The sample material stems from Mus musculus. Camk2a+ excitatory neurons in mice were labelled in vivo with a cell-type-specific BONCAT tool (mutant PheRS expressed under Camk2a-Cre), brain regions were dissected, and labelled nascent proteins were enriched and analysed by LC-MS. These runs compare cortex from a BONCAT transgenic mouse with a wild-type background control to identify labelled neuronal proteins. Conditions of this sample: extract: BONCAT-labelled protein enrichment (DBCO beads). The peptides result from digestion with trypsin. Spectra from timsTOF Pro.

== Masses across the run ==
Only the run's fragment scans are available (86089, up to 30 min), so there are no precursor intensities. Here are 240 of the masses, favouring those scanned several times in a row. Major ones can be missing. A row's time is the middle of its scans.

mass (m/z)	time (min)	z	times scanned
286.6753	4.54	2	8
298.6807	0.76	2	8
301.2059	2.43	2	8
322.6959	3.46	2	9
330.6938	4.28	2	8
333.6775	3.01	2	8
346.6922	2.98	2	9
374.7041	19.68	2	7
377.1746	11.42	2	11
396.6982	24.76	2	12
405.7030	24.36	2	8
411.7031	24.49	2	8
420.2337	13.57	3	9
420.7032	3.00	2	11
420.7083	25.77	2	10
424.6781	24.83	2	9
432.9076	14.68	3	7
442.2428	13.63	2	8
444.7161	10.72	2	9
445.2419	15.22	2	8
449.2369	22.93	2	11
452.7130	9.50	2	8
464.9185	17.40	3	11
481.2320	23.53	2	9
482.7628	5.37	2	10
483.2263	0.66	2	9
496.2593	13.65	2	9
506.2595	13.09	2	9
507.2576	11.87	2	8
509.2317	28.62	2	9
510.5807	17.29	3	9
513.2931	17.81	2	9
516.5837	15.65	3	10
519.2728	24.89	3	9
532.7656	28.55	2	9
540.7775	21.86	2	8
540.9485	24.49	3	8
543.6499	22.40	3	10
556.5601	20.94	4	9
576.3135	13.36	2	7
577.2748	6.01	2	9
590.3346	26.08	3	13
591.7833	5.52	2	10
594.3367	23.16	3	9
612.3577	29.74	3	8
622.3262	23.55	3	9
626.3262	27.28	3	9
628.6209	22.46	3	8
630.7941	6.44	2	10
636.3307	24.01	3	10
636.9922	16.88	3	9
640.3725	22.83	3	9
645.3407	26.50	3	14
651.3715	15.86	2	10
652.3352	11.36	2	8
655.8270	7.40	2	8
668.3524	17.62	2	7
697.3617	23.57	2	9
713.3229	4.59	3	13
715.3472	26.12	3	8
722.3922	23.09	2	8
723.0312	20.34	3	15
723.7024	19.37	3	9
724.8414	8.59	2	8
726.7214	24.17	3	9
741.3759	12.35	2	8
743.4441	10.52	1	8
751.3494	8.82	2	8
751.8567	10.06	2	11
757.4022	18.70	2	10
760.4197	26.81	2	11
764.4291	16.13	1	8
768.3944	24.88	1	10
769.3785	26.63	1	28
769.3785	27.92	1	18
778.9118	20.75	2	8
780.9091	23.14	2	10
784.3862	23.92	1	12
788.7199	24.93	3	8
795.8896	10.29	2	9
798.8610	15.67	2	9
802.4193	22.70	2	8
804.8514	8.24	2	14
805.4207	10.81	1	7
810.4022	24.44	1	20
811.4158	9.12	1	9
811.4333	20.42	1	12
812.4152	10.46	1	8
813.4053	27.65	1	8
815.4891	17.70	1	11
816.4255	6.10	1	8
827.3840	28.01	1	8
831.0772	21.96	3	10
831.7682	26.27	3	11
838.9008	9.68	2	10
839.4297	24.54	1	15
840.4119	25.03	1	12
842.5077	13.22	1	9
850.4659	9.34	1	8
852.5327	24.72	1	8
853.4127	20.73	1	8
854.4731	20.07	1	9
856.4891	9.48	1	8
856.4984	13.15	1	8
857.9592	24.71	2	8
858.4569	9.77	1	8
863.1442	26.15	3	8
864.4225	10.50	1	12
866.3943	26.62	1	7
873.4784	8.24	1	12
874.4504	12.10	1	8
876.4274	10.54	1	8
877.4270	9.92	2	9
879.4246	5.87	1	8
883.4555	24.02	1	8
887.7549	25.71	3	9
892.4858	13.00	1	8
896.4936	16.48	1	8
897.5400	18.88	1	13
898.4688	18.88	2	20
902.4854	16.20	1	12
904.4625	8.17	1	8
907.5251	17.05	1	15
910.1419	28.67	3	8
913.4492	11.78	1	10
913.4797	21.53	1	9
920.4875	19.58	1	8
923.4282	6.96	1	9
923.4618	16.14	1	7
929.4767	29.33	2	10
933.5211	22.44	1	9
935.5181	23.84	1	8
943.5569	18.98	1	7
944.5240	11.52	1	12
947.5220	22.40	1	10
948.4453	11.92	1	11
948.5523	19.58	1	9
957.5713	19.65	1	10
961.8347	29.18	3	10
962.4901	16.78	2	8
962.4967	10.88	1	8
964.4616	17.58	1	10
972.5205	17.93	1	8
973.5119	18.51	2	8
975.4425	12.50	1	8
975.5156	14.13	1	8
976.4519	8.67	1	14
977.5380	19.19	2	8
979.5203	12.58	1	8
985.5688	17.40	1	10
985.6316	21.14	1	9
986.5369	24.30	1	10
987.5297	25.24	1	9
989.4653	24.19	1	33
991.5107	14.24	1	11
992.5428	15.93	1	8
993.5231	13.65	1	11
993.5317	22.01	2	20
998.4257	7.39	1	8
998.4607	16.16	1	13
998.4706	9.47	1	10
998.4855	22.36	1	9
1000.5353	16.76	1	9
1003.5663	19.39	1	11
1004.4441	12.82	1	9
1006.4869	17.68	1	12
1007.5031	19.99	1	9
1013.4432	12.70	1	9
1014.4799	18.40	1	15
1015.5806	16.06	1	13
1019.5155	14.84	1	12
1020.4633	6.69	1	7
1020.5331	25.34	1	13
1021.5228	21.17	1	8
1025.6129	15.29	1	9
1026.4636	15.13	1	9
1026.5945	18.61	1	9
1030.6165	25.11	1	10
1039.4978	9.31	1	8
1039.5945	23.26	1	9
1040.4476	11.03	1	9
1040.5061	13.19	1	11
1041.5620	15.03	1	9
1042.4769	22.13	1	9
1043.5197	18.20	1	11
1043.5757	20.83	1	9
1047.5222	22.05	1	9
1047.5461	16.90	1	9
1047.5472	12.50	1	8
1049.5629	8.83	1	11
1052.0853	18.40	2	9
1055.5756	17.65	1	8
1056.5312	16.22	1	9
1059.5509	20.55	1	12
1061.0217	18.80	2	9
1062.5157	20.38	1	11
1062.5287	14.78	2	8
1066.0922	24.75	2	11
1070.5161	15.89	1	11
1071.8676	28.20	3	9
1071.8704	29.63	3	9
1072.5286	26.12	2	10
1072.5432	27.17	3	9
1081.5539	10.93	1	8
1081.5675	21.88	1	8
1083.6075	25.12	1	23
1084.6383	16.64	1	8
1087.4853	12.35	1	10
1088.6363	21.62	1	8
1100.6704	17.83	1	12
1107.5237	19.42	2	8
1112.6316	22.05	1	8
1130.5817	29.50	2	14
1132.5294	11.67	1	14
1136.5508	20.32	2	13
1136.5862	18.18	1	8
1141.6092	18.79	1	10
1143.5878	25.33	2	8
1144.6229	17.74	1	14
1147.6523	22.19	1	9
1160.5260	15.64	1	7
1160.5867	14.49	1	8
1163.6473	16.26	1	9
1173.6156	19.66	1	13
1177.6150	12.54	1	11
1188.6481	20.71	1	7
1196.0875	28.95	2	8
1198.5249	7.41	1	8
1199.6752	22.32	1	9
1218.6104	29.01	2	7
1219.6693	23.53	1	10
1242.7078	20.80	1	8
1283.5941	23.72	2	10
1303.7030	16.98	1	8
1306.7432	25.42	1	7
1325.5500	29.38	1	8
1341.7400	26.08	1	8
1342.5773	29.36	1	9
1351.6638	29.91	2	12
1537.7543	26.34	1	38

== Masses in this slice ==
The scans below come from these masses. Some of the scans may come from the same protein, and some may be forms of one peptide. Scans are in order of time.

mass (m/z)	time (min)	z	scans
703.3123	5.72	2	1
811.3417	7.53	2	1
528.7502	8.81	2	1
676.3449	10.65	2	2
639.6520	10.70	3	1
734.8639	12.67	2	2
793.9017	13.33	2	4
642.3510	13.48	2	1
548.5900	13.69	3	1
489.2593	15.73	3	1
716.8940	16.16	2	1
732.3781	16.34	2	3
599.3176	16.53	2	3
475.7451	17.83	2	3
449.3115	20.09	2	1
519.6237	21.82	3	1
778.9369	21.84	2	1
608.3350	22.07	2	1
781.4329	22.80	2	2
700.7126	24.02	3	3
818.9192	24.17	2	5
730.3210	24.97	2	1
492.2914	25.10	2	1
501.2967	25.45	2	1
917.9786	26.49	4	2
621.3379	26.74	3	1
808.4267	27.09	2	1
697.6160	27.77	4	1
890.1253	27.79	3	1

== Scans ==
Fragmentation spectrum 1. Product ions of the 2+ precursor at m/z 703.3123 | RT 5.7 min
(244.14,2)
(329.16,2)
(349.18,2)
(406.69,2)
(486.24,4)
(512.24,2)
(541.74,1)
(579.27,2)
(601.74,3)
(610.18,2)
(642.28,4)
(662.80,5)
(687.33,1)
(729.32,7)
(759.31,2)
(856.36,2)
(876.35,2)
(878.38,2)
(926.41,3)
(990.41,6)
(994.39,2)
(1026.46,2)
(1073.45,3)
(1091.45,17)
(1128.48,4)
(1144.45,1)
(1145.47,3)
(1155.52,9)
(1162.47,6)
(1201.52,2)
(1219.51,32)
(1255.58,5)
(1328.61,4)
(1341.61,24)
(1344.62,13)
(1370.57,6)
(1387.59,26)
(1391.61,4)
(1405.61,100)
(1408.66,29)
Fragment ions:
349.18 → y3 +SSR
486.24 → y4 +H
729.32 → y6 +NE
876.35 → y7 +M(ox)
990.41 → y8 +N
1091.45 → y9 +T
1162.47 → y10 +A
1219.51 → y11 +G
1144.45 → b11
244.14 → y2-H2O
1073.45 → y9-H2O
1145.47 → y10-NH3
1155.52 → y11-CH4SO
1201.52 → y11-H2O
601.74 → y11-NH3++
512.24 → b6-H2O
1405.61 → precursor
Putative peptide: SVGATNM(ox)NEHSSR (0.99)
From: Kinesin-like protein KIF3A (Kif3a, P28741) (or a close relative)

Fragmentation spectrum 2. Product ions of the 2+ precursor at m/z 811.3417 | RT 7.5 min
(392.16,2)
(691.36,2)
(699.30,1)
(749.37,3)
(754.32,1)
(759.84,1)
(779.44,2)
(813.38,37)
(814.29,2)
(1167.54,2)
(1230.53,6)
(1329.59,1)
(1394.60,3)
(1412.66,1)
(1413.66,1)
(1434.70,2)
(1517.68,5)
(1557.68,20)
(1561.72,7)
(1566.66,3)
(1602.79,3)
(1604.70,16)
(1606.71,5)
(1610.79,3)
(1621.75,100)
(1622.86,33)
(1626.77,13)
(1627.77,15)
Fragment ions:
1230.53 → y9
754.32 → y11++ +NY
392.16 → b3 +NNY
1329.59 → y10-CH4SO
Putative peptide: NNYPYM(ox)HQYM(ox)TK (0.60)
From: Glutamate receptor ionotropic, NMDA 2A (Grin2a, P35436), if the peptide is right

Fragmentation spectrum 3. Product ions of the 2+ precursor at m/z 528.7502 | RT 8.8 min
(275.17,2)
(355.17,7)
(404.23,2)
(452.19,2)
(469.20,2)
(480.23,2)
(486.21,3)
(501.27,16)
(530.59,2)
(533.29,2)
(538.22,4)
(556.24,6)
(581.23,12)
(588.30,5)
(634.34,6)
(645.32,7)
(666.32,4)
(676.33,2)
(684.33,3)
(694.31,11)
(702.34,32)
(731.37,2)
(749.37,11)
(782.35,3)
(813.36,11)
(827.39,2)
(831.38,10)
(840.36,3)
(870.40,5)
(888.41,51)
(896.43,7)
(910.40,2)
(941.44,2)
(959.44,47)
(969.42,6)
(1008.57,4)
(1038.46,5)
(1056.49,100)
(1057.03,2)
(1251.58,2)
Fragment ions:
275.17 → y3 +GAK
501.27 → y5 +PE
588.30 → y6 +S
645.32 → y7 +G
702.34 → y8 +G
831.38 → y9 +E
888.41 → y10 +G
959.44 → y11 +A
480.23 → y11++
355.17 → b4
469.20 → b6 +GG
556.24 → b7 +S
910.40 → b11
684.33 → y8-H2O
813.36 → y9-H2O
870.40 → y10-H2O
941.44 → y11-H2O
538.22 → b7-H2O
1056.49 → precursor
Putative peptide: PAGEGGSPEGAK (0.99)
From: Amphiphysin (Amph, Q7TQF7)

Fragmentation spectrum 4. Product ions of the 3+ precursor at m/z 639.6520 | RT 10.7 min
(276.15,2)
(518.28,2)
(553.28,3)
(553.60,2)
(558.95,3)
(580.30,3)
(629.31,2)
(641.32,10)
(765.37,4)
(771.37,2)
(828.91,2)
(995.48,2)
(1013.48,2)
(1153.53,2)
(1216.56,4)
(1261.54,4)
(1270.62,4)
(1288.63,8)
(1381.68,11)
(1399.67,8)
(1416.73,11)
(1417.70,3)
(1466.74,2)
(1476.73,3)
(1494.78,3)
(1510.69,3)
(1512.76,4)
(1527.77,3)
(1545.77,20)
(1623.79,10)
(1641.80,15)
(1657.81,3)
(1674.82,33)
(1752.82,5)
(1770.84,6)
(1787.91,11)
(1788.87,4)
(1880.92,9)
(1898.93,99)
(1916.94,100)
Fragment ions:
276.15 → y2 +EK
518.28 → y4 +IE
580.30 → y9++
1288.63 → y10 +E
1416.73 → y11 +K
1545.77 → y12 +E
1674.82 → y13 +E
558.95 → y13+++
1787.91 → y14 +L
629.31 → b5
1399.67 → b11
1512.76 → b12 +I
1641.80 → b13 +E
1770.84 → b14 +E
1270.62 → y10-H2O
1527.77 → y12-H2O
1657.81 → y13-NH3
828.91 → y13-H2O++
1153.53 → b9-H2O
1381.68 → b11-H2O
1623.79 → b13-H2O
1752.82 → b14-H2O
1916.94 → precursor
Putative peptide: ELEEKEQERLDIEEK (0.99)
From: Kinesin-like protein KIF3A (Kif3a, P28741)

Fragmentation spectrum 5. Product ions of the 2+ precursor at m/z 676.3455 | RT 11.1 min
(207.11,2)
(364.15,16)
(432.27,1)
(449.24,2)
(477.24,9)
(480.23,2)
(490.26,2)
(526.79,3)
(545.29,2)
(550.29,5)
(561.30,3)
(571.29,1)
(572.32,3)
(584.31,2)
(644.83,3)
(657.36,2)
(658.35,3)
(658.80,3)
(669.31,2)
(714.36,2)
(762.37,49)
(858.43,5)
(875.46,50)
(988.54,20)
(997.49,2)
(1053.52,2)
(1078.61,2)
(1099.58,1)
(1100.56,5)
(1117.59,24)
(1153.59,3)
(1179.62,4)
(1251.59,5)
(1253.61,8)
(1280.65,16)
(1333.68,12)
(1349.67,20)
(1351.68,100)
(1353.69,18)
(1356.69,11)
Fragment ions:
432.27 → y3 +EKR
561.30 → y4 +E
762.37 → y6 +SN
875.46 → y7 +L
988.54 → y8 +I
1117.59 → y9 +E
1280.65 → y10 +Y
364.15 → b3 +AYE
477.24 → b4 +I
858.43 → y7-NH3
1099.58 → y9-H2O
1100.56 → y9-NH3
550.29 → y9-H2O++
207.11 → a2
449.24 → a4
1351.68 → precursor
Putative peptide: AYEILSNEEKR (0.99)
From: DnaJ homolog subfamily C member 16 (Dnajc16, Q80TN4)

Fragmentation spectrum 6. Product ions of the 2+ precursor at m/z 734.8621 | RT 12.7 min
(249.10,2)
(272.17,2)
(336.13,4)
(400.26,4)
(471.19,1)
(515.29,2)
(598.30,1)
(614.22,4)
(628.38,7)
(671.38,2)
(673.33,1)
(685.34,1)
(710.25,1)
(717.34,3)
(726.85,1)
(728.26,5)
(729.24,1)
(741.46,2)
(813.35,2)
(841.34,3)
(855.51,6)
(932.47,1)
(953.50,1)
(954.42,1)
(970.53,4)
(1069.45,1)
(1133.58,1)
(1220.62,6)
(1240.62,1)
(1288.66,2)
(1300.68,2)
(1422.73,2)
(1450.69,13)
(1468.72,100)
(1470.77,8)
Fragment ions:
272.17 → y2 +PR
400.26 → y3 +K
515.29 → y4 +D
628.38 → y5 +L
741.46 → y6 +I
855.51 → y7 +N
970.53 → y8 +D
1133.58 → y9 +Y
1220.62 → y10 +S
249.10 → b2 +(pyro)-QH
336.13 → b3 +S
614.22 → b5 +YD
728.26 → b6 +N
841.34 → b7 +I
954.42 → b8 +L
1069.45 → b9 +D
953.50 → y8-NH3
710.25 → b6-H2O
813.35 → a7
1468.72 → precursor
Putative peptide: (pyro)-QHSYDNILDKPR (0.99)
From: Glutamate receptor ionotropic, NMDA 2A (Grin2a, P35436)

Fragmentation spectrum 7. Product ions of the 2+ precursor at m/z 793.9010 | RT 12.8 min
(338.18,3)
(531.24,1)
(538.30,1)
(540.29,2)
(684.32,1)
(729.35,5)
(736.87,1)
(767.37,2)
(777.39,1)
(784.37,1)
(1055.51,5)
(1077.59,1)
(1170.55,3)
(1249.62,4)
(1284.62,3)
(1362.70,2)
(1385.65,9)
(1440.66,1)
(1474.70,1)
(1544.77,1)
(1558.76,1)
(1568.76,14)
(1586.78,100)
Fragment ions:
538.30 → y4
767.37 → y6 +ND
1249.62 → y11
1362.70 → y12 +L
338.18 → b3 +HSL
1586.78 → precursor
Putative peptide: HSLPSQAVNDSYLR (0.90)
From: Glutamate receptor ionotropic, NMDA 2A (Grin2a, P35436)

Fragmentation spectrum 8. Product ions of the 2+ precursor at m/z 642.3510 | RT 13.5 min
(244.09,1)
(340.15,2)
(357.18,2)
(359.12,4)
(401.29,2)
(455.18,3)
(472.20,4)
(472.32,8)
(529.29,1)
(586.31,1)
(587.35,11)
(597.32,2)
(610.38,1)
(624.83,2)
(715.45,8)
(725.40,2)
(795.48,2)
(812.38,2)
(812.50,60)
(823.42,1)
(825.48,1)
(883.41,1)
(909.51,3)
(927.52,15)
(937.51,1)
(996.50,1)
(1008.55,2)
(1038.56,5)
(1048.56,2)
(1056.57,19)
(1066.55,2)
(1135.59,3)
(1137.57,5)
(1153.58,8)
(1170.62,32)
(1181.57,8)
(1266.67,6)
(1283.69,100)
Fragment ions:
401.29 → y3 +LLR
472.32 → y4 +A
587.35 → y5 +D
715.45 → y6 +K
812.50 → y7 +P
927.52 → y8 +D
1056.57 → y9 +E
1170.62 → y10 +N
357.18 → b3 +INE
472.20 → b4 +D
812.38 → b7 +PKD
883.41 → b8 +A
996.50 → b9 +L
909.51 → y8-H2O
1038.56 → y9-H2O
1153.58 → y10-NH3
340.15 → b3-NH3
455.18 → b4-NH3
1283.69 → precursor
244.09 → int. NE
359.12 → int. NED
Putative peptide: INEDPKDALLR (0.99)
From: Kinesin-like protein KIF3A (Kif3a, P28741) (or a close relative)

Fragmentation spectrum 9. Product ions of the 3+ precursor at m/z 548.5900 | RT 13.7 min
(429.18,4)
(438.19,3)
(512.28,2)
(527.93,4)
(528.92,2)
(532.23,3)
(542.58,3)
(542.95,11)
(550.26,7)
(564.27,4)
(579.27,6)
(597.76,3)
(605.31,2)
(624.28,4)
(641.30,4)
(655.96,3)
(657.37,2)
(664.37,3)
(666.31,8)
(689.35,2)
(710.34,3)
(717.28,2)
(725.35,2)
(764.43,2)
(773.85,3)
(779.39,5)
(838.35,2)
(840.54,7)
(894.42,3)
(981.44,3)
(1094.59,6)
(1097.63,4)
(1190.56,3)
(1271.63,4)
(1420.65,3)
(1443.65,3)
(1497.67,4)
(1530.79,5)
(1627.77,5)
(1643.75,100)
Fragment ions:
579.27 → y5
666.31 → y6 +S
779.39 → y7 +I
894.42 → y8 +D
981.44 → y9 +S
773.85 → y14++
597.76 → b11++
542.58 → precursor-H2O+++
Putative peptide: PEEVAHSDISETSSR (0.90)
From: Glutamate receptor ionotropic, NMDA 2A (Grin2a, P35436)

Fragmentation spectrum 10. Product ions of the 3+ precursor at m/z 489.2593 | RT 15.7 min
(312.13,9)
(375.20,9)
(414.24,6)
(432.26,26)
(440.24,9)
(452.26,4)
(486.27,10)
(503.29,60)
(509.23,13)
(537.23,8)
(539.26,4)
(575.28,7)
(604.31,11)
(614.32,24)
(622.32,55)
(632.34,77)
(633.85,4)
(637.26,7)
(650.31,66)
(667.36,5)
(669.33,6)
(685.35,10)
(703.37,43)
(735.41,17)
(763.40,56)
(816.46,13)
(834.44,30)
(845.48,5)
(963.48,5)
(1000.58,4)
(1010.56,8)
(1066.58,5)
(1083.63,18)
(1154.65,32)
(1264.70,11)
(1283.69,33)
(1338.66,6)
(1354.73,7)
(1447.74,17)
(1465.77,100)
Fragment ions:
537.23 → y4
650.31 → y5 +L
763.40 → y6 +I
834.44 → y7 +A
632.34 → b6
703.37 → b7 +A
816.46 → b8 +I
614.32 → b6-H2O
1465.77 → precursor
375.20 → int. INF
Putative peptide: GTINFVAILC(cam)TEK (0.90)
From: Serine/threonine-protein kinase ULK4 (Ulk4, Q3V129)

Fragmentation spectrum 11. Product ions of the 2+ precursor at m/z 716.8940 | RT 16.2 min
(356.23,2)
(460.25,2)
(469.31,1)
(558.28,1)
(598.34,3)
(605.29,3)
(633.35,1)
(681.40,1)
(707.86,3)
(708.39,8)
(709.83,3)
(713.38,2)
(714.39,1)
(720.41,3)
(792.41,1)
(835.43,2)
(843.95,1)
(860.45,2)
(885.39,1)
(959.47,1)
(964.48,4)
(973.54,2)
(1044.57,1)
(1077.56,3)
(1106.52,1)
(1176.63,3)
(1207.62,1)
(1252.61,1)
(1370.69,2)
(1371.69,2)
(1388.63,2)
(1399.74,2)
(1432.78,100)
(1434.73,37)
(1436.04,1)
Fragment ions:
460.25 → y4
720.41 → y6 +FI
835.43 → y7 +D
964.48 → y8 +E
1077.56 → y9 +I
1176.63 → y10 +V
356.23 → b3 +KQV
469.31 → b4 +I
598.34 → b5 +E
713.38 → b6 +D
860.45 → b7 +F
973.54 → b8 +I
1044.57 → b9 +A
708.39 → precursor-NH3++
1432.78 → precursor
Putative peptide: KQVIEDFIAQNK (0.99)
From: DnaJ homolog subfamily C member 16 (Dnajc16, Q80TN4)

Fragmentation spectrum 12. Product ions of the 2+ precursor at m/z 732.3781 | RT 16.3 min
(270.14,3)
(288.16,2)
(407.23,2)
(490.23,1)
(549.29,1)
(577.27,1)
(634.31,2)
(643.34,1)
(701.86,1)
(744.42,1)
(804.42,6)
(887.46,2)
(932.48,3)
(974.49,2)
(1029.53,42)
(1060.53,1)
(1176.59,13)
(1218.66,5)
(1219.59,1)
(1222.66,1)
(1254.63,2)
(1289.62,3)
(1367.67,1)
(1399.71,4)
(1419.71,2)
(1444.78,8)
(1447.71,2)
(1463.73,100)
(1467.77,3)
Fragment ions:
634.31 → y5
804.42 → y7 +GL
932.48 → y8 +Q
1029.53 → y9 +P
1176.59 → y10 +F
288.16 → b3 +SSL
1289.62 → b12
270.14 → b3-H2O
Putative peptide: SSLFPQGLEDSKR (0.99)
From: Glutamate receptor ionotropic, NMDA 2A (Grin2a, P35436)

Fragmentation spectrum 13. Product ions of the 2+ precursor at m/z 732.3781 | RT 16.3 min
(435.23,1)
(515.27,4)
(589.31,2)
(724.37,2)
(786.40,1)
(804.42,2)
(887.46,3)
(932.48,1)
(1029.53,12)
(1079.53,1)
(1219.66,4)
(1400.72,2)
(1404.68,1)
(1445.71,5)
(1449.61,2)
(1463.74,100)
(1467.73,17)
The same precursor as scan 12 and at about the same time. Shared peaks include scan 12's y7, y8 and y9.
Fragment ions:
804.42 → y7
932.48 → y8 +Q
1029.53 → y9 +P
515.27 → y9++
435.23 → b4
Putative peptide: SSLFPQGLEDSKR (0.90)
From: Glutamate receptor ionotropic, NMDA 2A (Grin2a, P35436)

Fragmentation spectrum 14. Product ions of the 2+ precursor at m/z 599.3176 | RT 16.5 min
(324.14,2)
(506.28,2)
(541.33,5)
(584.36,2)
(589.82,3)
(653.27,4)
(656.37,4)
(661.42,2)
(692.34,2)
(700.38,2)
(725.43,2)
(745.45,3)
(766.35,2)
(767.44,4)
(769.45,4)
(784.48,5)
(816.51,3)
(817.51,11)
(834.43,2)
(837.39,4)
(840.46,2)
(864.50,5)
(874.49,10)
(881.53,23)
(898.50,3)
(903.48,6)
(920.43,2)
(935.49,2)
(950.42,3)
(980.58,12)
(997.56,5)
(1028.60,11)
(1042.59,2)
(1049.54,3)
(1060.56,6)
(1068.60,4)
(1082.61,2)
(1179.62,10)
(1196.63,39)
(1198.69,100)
Fragment ions:
745.45 → y7
874.49 → y8 +E
1060.56 → y9 +W
324.14 → b2 +HW
653.27 → b5 +EAE
766.35 → b6 +L
837.39 → b7 +A
920.43 → b8-H2O
Putative peptide: HWEAELATLK (0.90)
From: Homer protein homolog 1 (Homer1, Q9Z2Y3)

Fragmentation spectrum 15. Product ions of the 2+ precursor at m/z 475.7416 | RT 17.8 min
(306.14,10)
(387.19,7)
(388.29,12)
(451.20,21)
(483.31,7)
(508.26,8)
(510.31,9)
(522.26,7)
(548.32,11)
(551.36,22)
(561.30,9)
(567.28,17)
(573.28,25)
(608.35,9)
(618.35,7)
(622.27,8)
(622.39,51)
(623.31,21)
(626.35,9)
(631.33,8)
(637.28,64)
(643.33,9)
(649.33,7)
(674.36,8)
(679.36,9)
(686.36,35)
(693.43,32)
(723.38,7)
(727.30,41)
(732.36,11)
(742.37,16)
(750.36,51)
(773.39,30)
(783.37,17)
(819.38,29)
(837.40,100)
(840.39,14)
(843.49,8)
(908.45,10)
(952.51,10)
Fragment ions:
451.20 → y3 +M(ox)ER
637.28 → y4 +W
750.36 → y5 +L
837.40 → y6 +S
573.28 → y4-CH4SO
686.36 → y5-CH4SO
732.36 → y5-H2O
773.39 → y6-CH4SO
819.38 → y6-H2O
Putative peptide: LSLWM(ox)ER (0.98)
From: DnaJ homolog subfamily C member 16 (Dnajc16, Q80TN4)

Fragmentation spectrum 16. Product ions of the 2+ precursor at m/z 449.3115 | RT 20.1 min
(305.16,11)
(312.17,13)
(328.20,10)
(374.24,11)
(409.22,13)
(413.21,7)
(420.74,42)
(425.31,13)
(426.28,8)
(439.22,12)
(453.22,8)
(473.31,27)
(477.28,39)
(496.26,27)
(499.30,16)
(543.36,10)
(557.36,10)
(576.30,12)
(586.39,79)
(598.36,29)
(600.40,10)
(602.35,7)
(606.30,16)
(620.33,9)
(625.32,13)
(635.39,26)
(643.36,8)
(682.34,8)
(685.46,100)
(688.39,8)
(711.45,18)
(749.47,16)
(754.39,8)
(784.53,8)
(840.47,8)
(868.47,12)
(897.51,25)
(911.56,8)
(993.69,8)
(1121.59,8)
Fragment ions:
374.24 → y3 +LNK
473.31 → y4 +V
586.39 → y5 +I
685.46 → y6 +V
784.53 → y7 +V
425.31 → b4
Putative peptide: LVVIVLNK (0.99)
From: Glutamate receptor ionotropic, NMDA 2A (Grin2a, P35436)

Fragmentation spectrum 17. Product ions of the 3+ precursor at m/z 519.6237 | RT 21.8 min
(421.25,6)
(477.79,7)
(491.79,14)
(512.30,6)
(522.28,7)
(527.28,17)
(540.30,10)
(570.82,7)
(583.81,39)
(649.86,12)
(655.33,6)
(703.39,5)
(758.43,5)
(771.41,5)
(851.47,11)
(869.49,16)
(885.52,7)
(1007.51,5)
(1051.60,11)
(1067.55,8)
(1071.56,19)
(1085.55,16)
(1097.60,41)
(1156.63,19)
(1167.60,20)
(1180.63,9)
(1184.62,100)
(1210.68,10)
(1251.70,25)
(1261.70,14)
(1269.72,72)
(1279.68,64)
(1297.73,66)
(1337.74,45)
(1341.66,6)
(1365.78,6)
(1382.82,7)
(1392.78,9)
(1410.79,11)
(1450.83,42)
Fragment ions:
869.49 → b8
491.79 → b9++ +I
1097.60 → b10 +D
1184.62 → b11 +S
1297.73 → b12 +L
1410.79 → b13 +L
851.47 → b8-H2O
540.30 → b10-H2O++
1167.60 → b11-NH3
583.81 → b11-H2O++
1279.68 → b12-H2O
1392.78 → b13-H2O
1156.63 → a11
1269.72 → a12
655.33 → int. PETVID
Putative peptide: RSAKPETVIDSLLQ (0.90)
From: Kinesin-like protein KIF3A (Kif3a, P28741)

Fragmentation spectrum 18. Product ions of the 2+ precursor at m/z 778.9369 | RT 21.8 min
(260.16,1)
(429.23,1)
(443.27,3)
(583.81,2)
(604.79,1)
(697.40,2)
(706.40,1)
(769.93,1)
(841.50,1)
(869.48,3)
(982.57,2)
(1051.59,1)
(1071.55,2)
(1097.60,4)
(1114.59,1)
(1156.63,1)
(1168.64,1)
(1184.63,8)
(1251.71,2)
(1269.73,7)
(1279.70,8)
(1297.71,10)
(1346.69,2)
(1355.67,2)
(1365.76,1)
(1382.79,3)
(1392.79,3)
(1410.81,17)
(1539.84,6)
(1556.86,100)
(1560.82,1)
The same neutral mass as scan 17, at another charge and at about the same time. The peaks in common include scan 17's b8, b10, b11, b12 and b13.
Fragment ions:
260.16 → y2 +LQ
1114.59 → y10
443.27 → b4
869.48 → b8
982.57 → b9 +I
1097.60 → b10 +D
1184.63 → b11 +S
1297.71 → b12 +L
1410.81 → b13 +L
583.81 → b11-H2O++
1279.70 → b12-H2O
1392.79 → b13-H2O
697.40 → b13-NH3++
1156.63 → a11
769.93 → precursor-H2O++
1556.86 → precursor
429.23 → int. TVID
Putative peptide: RSAKPETVIDSLLQ (0.99)
From: Kinesin-like protein KIF3A (Kif3a, P28741)

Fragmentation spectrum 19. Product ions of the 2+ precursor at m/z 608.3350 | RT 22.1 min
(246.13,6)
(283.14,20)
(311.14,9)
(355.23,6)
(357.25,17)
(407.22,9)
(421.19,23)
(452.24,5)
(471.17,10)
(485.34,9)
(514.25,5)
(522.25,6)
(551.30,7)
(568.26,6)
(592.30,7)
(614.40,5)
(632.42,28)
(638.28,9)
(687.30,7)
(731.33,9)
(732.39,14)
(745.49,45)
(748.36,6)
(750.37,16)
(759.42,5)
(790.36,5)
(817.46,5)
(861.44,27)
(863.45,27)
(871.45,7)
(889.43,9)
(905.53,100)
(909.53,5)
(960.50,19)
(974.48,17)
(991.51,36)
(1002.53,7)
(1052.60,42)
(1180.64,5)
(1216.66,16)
Fragment ions:
357.25 → y3 +PLK
485.34 → y4 +K
632.42 → y5 +F
745.49 → y6 +L
905.53 → y7 +C(cam)
1052.60 → y8 +F
311.14 → b2 +YF
471.17 → b3 +C(cam)
731.33 → b5 +LF
283.14 → a2
421.19 → int. FC(cam)L
568.26 → int. FC(cam)LF
Putative peptide: YFC(cam)LFKPLK (0.99)
From: DnaJ homolog subfamily C member 16 (Dnajc16, Q80TN4)

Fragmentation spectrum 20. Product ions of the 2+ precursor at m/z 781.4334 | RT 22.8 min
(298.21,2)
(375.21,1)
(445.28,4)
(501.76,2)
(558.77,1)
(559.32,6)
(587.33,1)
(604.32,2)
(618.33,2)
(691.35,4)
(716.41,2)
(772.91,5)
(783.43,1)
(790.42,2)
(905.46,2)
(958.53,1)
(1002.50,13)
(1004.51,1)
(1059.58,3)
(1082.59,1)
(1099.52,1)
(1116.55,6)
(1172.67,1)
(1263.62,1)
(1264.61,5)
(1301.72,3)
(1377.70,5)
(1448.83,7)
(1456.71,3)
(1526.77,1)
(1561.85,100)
Fragment ions:
445.28 → y4
716.41 → y6 +RD
958.53 → y8 +EL
1059.58 → y9 +T
1172.67 → y10 +L
1301.72 → y11 +E
604.32 → b5
772.91 → precursor-NH3++
Putative peptide: IFELTELRDNLAK (0.90)
From: Homer protein homolog 1 (Homer1, Q9Z2Y3)
Apparently also in the isolation window: LALFNPDVSWDRK (2+, m/z 780.91): b3 298.21, y5 691.35, y6 790.42, y7 905.46, y8 1002.50, y9 1116.55, y10 1263.62

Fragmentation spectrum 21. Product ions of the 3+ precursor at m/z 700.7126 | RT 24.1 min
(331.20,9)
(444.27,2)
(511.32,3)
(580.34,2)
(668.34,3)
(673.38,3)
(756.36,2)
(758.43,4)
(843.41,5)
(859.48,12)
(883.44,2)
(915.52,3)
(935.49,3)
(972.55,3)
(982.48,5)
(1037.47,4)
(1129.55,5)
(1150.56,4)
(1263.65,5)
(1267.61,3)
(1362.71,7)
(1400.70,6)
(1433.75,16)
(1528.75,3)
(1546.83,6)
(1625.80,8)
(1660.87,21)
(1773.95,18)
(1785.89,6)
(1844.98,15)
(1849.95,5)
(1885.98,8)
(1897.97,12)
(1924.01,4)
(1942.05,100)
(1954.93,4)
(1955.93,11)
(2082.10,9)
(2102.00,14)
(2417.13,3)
Fragment ions:
756.36 → y6
843.41 → y7 +S
1037.47 → y9 +GH
1150.56 → y10 +L
1263.65 → y11 +L
1362.71 → y12 +V
1433.75 → y13 +A
1546.83 → y14 +I
1660.87 → y15 +N
1773.95 → y16 +L
1844.98 → y17 +A
1942.05 → y18 +P
1924.01 → y18-H2O
580.34 → int. PALNIA
Putative peptide: GTPALNIAVLLGHSHDVTER (0.99)
From: Glutamate receptor ionotropic, NMDA 2A (Grin2a, P35436)
Apparently also in the isolation window: GKPPDVSTEAFLTNLSIPSK (3+, m/z 701.04): y3 331.20, y8 859.48, b10 982.48, b11 1129.55

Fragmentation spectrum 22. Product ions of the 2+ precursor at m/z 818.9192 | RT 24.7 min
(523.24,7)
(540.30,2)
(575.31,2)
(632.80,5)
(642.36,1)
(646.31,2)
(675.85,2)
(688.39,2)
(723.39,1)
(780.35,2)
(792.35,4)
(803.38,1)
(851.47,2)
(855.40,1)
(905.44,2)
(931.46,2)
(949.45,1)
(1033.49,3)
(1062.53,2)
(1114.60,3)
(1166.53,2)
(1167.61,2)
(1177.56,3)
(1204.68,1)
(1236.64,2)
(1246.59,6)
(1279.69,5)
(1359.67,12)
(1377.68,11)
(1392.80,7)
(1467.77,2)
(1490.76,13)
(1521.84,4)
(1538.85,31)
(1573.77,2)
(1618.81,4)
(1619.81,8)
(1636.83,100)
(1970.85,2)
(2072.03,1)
Relative to scan 18, this peptide measures about 79.96 Da heavier. Recurring here: that scan's y10. Moved by the same mass: scan 18's b4 to 523.24, b8 to 949.45, b9 to 1062.53, b10 to 1177.56, b12 to 1377.68.
Fragment ions:
575.31 → y5
688.39 → y6 +I
1114.60 → y10
523.24 → b4
949.45 → b8
1062.53 → b9 +I
1177.56 → b10 +D
632.80 → b11++ +S
1377.68 → b12 +L
1490.76 → b13 +L
851.47 → b8-H3PO4
931.46 → b8-H2O
540.30 → b10-H3PO4++
1246.59 → b11-H2O
1279.69 → b12-H3PO4
1359.67 → b12-H2O
1392.80 → b13-H3PO4
1636.83 → precursor
Putative peptide: RS(ph)AKPETVIDSLLQ (0.75)
From: Kinesin-like protein KIF3A (Kif3a, P28741), if the peptide is right

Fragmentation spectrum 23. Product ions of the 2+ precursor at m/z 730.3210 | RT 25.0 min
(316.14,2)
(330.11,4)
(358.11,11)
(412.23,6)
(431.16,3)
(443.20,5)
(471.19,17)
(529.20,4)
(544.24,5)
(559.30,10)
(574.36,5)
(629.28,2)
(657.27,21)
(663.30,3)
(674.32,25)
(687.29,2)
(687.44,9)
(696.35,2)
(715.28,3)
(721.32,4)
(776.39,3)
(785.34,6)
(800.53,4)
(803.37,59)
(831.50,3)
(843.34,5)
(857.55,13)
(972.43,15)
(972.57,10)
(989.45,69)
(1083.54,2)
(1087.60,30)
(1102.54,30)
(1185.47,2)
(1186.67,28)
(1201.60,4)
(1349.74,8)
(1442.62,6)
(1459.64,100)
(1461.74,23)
Fragment ions:
412.23 → y3 +HQK
559.30 → y4 +F
674.32 → y5 +D
803.37 → y6 +E
989.45 → y7 +W
1102.54 → y8 +L
1201.60 → y9 +V
358.11 → b3 +C(pyrocam)DV
471.19 → b4 +L
657.27 → b5 +W
1185.47 → b9
972.43 → y7-NH3
330.11 → a3
443.20 → a4
629.28 → a5
721.32 → precursor-H2O++
431.16 → int. WED
529.20 → int. EDFH
Putative peptide: C(pyrocam)DVLWEDFHQK (0.75)
From: Amphiphysin (Amph, Q7TQF7), if the peptide is right

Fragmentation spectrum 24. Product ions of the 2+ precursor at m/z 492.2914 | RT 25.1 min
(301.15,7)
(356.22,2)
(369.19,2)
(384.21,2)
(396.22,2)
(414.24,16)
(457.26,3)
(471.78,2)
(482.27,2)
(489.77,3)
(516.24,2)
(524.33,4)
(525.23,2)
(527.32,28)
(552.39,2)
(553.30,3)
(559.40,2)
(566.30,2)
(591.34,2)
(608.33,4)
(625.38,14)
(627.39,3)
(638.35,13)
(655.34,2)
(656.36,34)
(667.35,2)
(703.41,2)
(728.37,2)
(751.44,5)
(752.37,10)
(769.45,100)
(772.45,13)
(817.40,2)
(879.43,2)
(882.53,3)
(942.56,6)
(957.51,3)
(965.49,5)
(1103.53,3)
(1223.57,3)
Fragment ions:
301.15 → y3 +D(-h2o)GK
414.24 → y4 +L
527.32 → y5 +I
656.36 → y6 +E
769.45 → y7 +L
882.53 → y8 +L
457.26 → b4
396.22 → y4-H2O
638.35 → y6-H2O
751.44 → y7-H2O
356.22 → int. LLE
Putative peptide: TLLEILD(-h2o)GK (0.85)
From: Homer protein homolog 1 (Homer1, Q9Z2Y3)

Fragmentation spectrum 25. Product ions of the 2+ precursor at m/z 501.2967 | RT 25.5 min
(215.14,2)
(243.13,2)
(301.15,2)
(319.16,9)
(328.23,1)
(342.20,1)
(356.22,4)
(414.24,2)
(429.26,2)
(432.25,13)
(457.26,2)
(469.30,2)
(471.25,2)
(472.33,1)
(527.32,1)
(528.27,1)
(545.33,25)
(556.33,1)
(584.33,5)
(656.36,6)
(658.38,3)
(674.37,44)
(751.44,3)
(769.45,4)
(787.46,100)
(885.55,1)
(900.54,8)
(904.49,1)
Relative to scan 24, the neutral mass is about 18.01 Da heavier. The peaks in common include scan 24's b4. Moved by the same mass: scan 24's y3 to 319.16, y4 to 432.25, y5 to 545.33, y6 to 674.37, y7 to 787.46.
Fragment ions:
319.16 → y3 +DGK
432.25 → y4 +L
545.33 → y5 +I
674.37 → y6 +E
787.46 → y7 +L
900.54 → y8 +L
215.14 → b2 +TL
328.23 → b3 +L
457.26 → b4 +E
301.15 → y3-H2O
414.24 → y4-H2O
527.32 → y5-H2O
656.36 → y6-H2O
769.45 → y7-H2O
243.13 → int. LE
356.22 → int. LLE
469.30 → int. LLEI
471.25 → int. EILD
Putative peptide: TLLEILDGK (0.99)
From: Homer protein homolog 1 (Homer1, Q9Z2Y3)

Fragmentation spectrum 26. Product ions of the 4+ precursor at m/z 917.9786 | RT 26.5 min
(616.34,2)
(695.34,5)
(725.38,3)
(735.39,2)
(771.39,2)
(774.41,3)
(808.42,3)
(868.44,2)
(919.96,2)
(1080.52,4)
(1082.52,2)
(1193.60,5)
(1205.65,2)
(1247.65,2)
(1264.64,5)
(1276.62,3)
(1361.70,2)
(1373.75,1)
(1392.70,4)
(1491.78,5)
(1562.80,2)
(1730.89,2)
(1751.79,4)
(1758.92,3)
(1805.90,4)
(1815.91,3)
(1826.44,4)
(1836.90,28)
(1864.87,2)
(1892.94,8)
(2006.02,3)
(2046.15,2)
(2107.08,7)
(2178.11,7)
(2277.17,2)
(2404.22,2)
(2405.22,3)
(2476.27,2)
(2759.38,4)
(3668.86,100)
Fragment ions:
695.34 → y6
808.42 → y7 +I
1205.65 → y11
1805.90 → y17
1892.94 → y18 +S
2006.02 → y19 +I
2107.08 → y20 +T
2178.11 → y21 +A
2277.17 → y22 +V
2405.22 → y23 +Q
2476.27 → y24 +A
725.38 → b7
1080.52 → b10 +PEE
1193.60 → b11 +I
1264.64 → b12 +A
1392.70 → b13 +Q
1491.78 → b14 +V
1562.80 → b15 +A
1758.92 → b17-H2O
3668.86 → precursor
Putative peptide: (pyro)-QSKPVTTPEEIAQVATISANGDKDIGNIISDAM(ox)KK (0.90)
From: 60 kDa heat shock protein, mitochondrial (Hspd1, P63038)

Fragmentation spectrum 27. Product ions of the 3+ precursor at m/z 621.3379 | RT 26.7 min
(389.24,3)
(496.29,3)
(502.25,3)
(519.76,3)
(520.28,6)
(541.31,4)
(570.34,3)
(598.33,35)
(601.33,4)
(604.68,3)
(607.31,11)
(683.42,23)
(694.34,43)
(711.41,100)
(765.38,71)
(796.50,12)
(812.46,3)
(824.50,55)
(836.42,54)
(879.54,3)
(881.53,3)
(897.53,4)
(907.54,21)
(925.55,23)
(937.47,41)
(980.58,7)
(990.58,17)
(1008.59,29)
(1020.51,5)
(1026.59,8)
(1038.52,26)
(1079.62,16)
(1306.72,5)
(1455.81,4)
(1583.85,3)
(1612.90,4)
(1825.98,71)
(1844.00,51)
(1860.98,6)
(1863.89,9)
Fragment ions:
389.24 → y3 +LEK
520.28 → y4 +M
607.31 → y5 +S
694.34 → y6 +S
765.38 → y7 +A
836.42 → y8 +A
937.47 → y9 +T
1038.52 → y10 +T
519.76 → y10++
541.31 → b5
598.33 → b6 +G
711.41 → b7 +I
824.50 → b8 +L
925.55 → b9 +T
1026.59 → b10 +T
1020.51 → y10-H2O
907.54 → b9-H2O
1008.59 → b10-H2O
1079.62 → b11-H2O
683.42 → a7
796.50 → a8
Putative peptide: VRDGLGILTTAASSMLEK (0.99)
From: Glutamate receptor ionotropic, NMDA 2A (Grin2a, P35436)

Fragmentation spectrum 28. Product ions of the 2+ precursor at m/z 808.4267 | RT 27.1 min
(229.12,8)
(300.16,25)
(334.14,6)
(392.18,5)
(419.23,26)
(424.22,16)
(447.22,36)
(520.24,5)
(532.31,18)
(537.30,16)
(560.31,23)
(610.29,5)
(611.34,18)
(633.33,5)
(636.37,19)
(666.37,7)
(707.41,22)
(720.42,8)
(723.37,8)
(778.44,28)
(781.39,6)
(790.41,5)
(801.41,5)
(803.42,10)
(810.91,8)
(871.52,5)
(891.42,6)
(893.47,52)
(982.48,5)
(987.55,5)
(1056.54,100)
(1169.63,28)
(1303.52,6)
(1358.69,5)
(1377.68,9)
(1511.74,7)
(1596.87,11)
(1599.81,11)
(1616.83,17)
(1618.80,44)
Fragment ions:
424.22 → y3 +NYK
537.30 → y4 +L
636.37 → y5 +V
707.41 → y6 +A
778.44 → y7 +A
893.47 → y8 +D
1056.54 → y9 +Y
1169.63 → y10 +I
229.12 → b2 +LD
300.16 → b3 +A
447.22 → b4 +F
560.31 → b5 +I
723.37 → b6 +Y
891.42 → b8-H2O
419.23 → a4
532.31 → a5
334.14 → int. DAF
Putative peptide: LDAFIYDAAVLNYK (0.99)
From: Glutamate receptor ionotropic, NMDA 2A (Grin2a, P35436)

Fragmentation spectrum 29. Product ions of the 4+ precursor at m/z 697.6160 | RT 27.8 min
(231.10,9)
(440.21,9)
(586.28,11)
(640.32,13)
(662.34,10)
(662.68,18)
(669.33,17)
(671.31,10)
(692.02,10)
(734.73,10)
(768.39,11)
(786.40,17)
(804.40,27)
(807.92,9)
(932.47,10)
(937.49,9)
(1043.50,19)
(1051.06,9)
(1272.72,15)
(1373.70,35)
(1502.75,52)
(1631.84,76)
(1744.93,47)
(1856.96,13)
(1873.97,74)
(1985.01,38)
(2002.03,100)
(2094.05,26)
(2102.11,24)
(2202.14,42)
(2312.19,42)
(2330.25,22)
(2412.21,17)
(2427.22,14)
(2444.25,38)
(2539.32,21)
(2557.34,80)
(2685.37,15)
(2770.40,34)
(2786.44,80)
Fragment ions:
932.47 → y7
1272.72 → y10 +LKV
1631.84 → y13 +EET
1744.93 → y14 +L
1873.97 → y15 +E
937.49 → y15++
2002.03 → y16 +Q
1051.06 → y17++ +V
2202.14 → y18 +T
734.73 → y18+++
2444.25 → y20 +NQ
2557.34 → y21 +L
231.10 → b2 +TE
586.28 → b5 +LNQ
786.40 → b7 +TV
1043.50 → b9 +QE
807.92 → y13-NH3++
1856.96 → y15-NH3
1985.01 → y16-NH3
2312.19 → y19-H2O
2427.22 → y20-NH3
2539.32 → y21-H2O
440.21 → b4-H2O
669.33 → b6-H2O
768.39 → b7-H2O
Putative peptide: TELNQTVQELEETLKVKEEEIER (0.99)
From: Homer protein homolog 1 (Homer1, Q9Z2Y3)

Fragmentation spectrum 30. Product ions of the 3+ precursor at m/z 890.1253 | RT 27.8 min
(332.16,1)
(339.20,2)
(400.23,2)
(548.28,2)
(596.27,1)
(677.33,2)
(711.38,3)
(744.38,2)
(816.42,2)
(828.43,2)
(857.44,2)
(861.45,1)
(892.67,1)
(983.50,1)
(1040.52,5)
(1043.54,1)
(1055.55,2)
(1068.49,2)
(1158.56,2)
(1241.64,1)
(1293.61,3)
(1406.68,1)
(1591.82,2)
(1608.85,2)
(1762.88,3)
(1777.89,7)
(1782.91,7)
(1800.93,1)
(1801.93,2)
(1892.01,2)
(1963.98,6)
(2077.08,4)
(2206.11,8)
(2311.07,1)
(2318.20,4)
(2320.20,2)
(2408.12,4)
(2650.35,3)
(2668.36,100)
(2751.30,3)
Fragment ions:
1800.93 → y15
1963.98 → y16 +Y
2077.08 → y17 +I
2206.11 → y18 +E
1241.64 → y20++ +YL
1782.91 → y15-H2O
332.16 → b3-H2O
2668.36 → precursor
1801.93 → y15 isotope
Putative peptide: VSYLEIYNEEVRDLLGKDQTQR (0.60)
From: Kinesin-like protein KIF3A (Kif3a, P28741), if the peptide is right

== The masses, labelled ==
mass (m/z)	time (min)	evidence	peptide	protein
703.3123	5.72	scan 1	SVGATNM(ox)NEHSSR	Kif3a (or a close relative)
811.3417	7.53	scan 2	NNYPYM(ox)HQYM(ox)TK (uncertain)	Grin2a, if the peptide is right
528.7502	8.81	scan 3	PAGEGGSPEGAK	Amph
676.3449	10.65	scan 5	AYEILSNEEKR	Dnajc16
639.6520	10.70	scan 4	ELEEKEQERLDIEEK	Kif3a
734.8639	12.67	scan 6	(pyro)-QHSYDNILDKPR	Grin2a
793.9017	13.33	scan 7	HSLPSQAVNDSYLR	Grin2a
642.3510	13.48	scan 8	INEDPKDALLR	Kif3a (or a close relative)
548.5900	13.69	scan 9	PEEVAHSDISETSSR	Grin2a
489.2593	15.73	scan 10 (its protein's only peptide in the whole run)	GTINFVAILC(cam)TEK	Ulk4 (rests on one peptide)
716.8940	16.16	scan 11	KQVIEDFIAQNK	Dnajc16
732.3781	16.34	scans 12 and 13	SSLFPQGLEDSKR	Grin2a
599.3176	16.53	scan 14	HWEAELATLK	Homer1
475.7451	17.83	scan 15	LSLWM(ox)ER	Dnajc16
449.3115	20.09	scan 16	LVVIVLNK	Grin2a
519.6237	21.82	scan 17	RSAKPETVIDSLLQ	Kif3a
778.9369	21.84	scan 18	RSAKPETVIDSLLQ	Kif3a
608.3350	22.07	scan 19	YFC(cam)LFKPLK	Dnajc16
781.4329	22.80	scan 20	IFELTELRDNLAK	Homer1
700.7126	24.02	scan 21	GTPALNIAVLLGHSHDVTER	Grin2a
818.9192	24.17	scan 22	RS(ph)AKPETVIDSLLQ (uncertain)	Kif3a, if the peptide is right
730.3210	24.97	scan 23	C(pyrocam)DVLWEDFHQK (uncertain)	Amph, if the peptide is right
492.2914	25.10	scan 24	TLLEILD(-h2o)GK	Homer1
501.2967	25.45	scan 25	TLLEILDGK	Homer1
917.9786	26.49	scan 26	(pyro)-QSKPVTTPEEIAQVATISANGDKDIGNIISDAM(ox)KK	Hspd1
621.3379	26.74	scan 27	VRDGLGILTTAASSMLEK	Grin2a
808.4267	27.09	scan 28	LDAFIYDAAVLNYK	Grin2a
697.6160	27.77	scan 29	TELNQTVQELEETLKVKEEEIER	Homer1
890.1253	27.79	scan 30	VSYLEIYNEEVRDLLGKDQTQR (uncertain)	Kif3a, if the peptide is right

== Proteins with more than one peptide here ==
- Scans 1, 4, 8, 17 and 18: 4 peptides of Kinesin-like protein KIF3A (Kif3a, P28741). These scans cover residues 207-219, 351-361, 519-533 and 688-701 of its 701 residues. 2 of the peptides could also come from a close relative. Scans 22 and 30 may belong here too.
- Scans 5, 11, 15 and 19: 4 peptides of DnaJ homolog subfamily C member 16 (Dnajc16, Q80TN4). These scans cover residues 76-86, 345-356, 705-713 and 748-754 of its 772 residues.
- Scans 6, 7, 9, 12, 13, 16, 21, 27 and 28: 8 peptides of Glutamate receptor ionotropic, NMDA 2A (Grin2a, P35436). These scans cover residues 30-49, 292-309, 361-368, 725-738, 1053-1067, 1289-1300, 1341-1353 and 1389-1402 of its 1464 residues. Scan 2 may belong here too.
- Scans 14, 20, 24, 25 and 29: 4 peptides of Homer protein homolog 1 (Homer1, Q9Z2Y3). These scans cover residues 194-203, 259-281 and 340-361 of its 366 residues.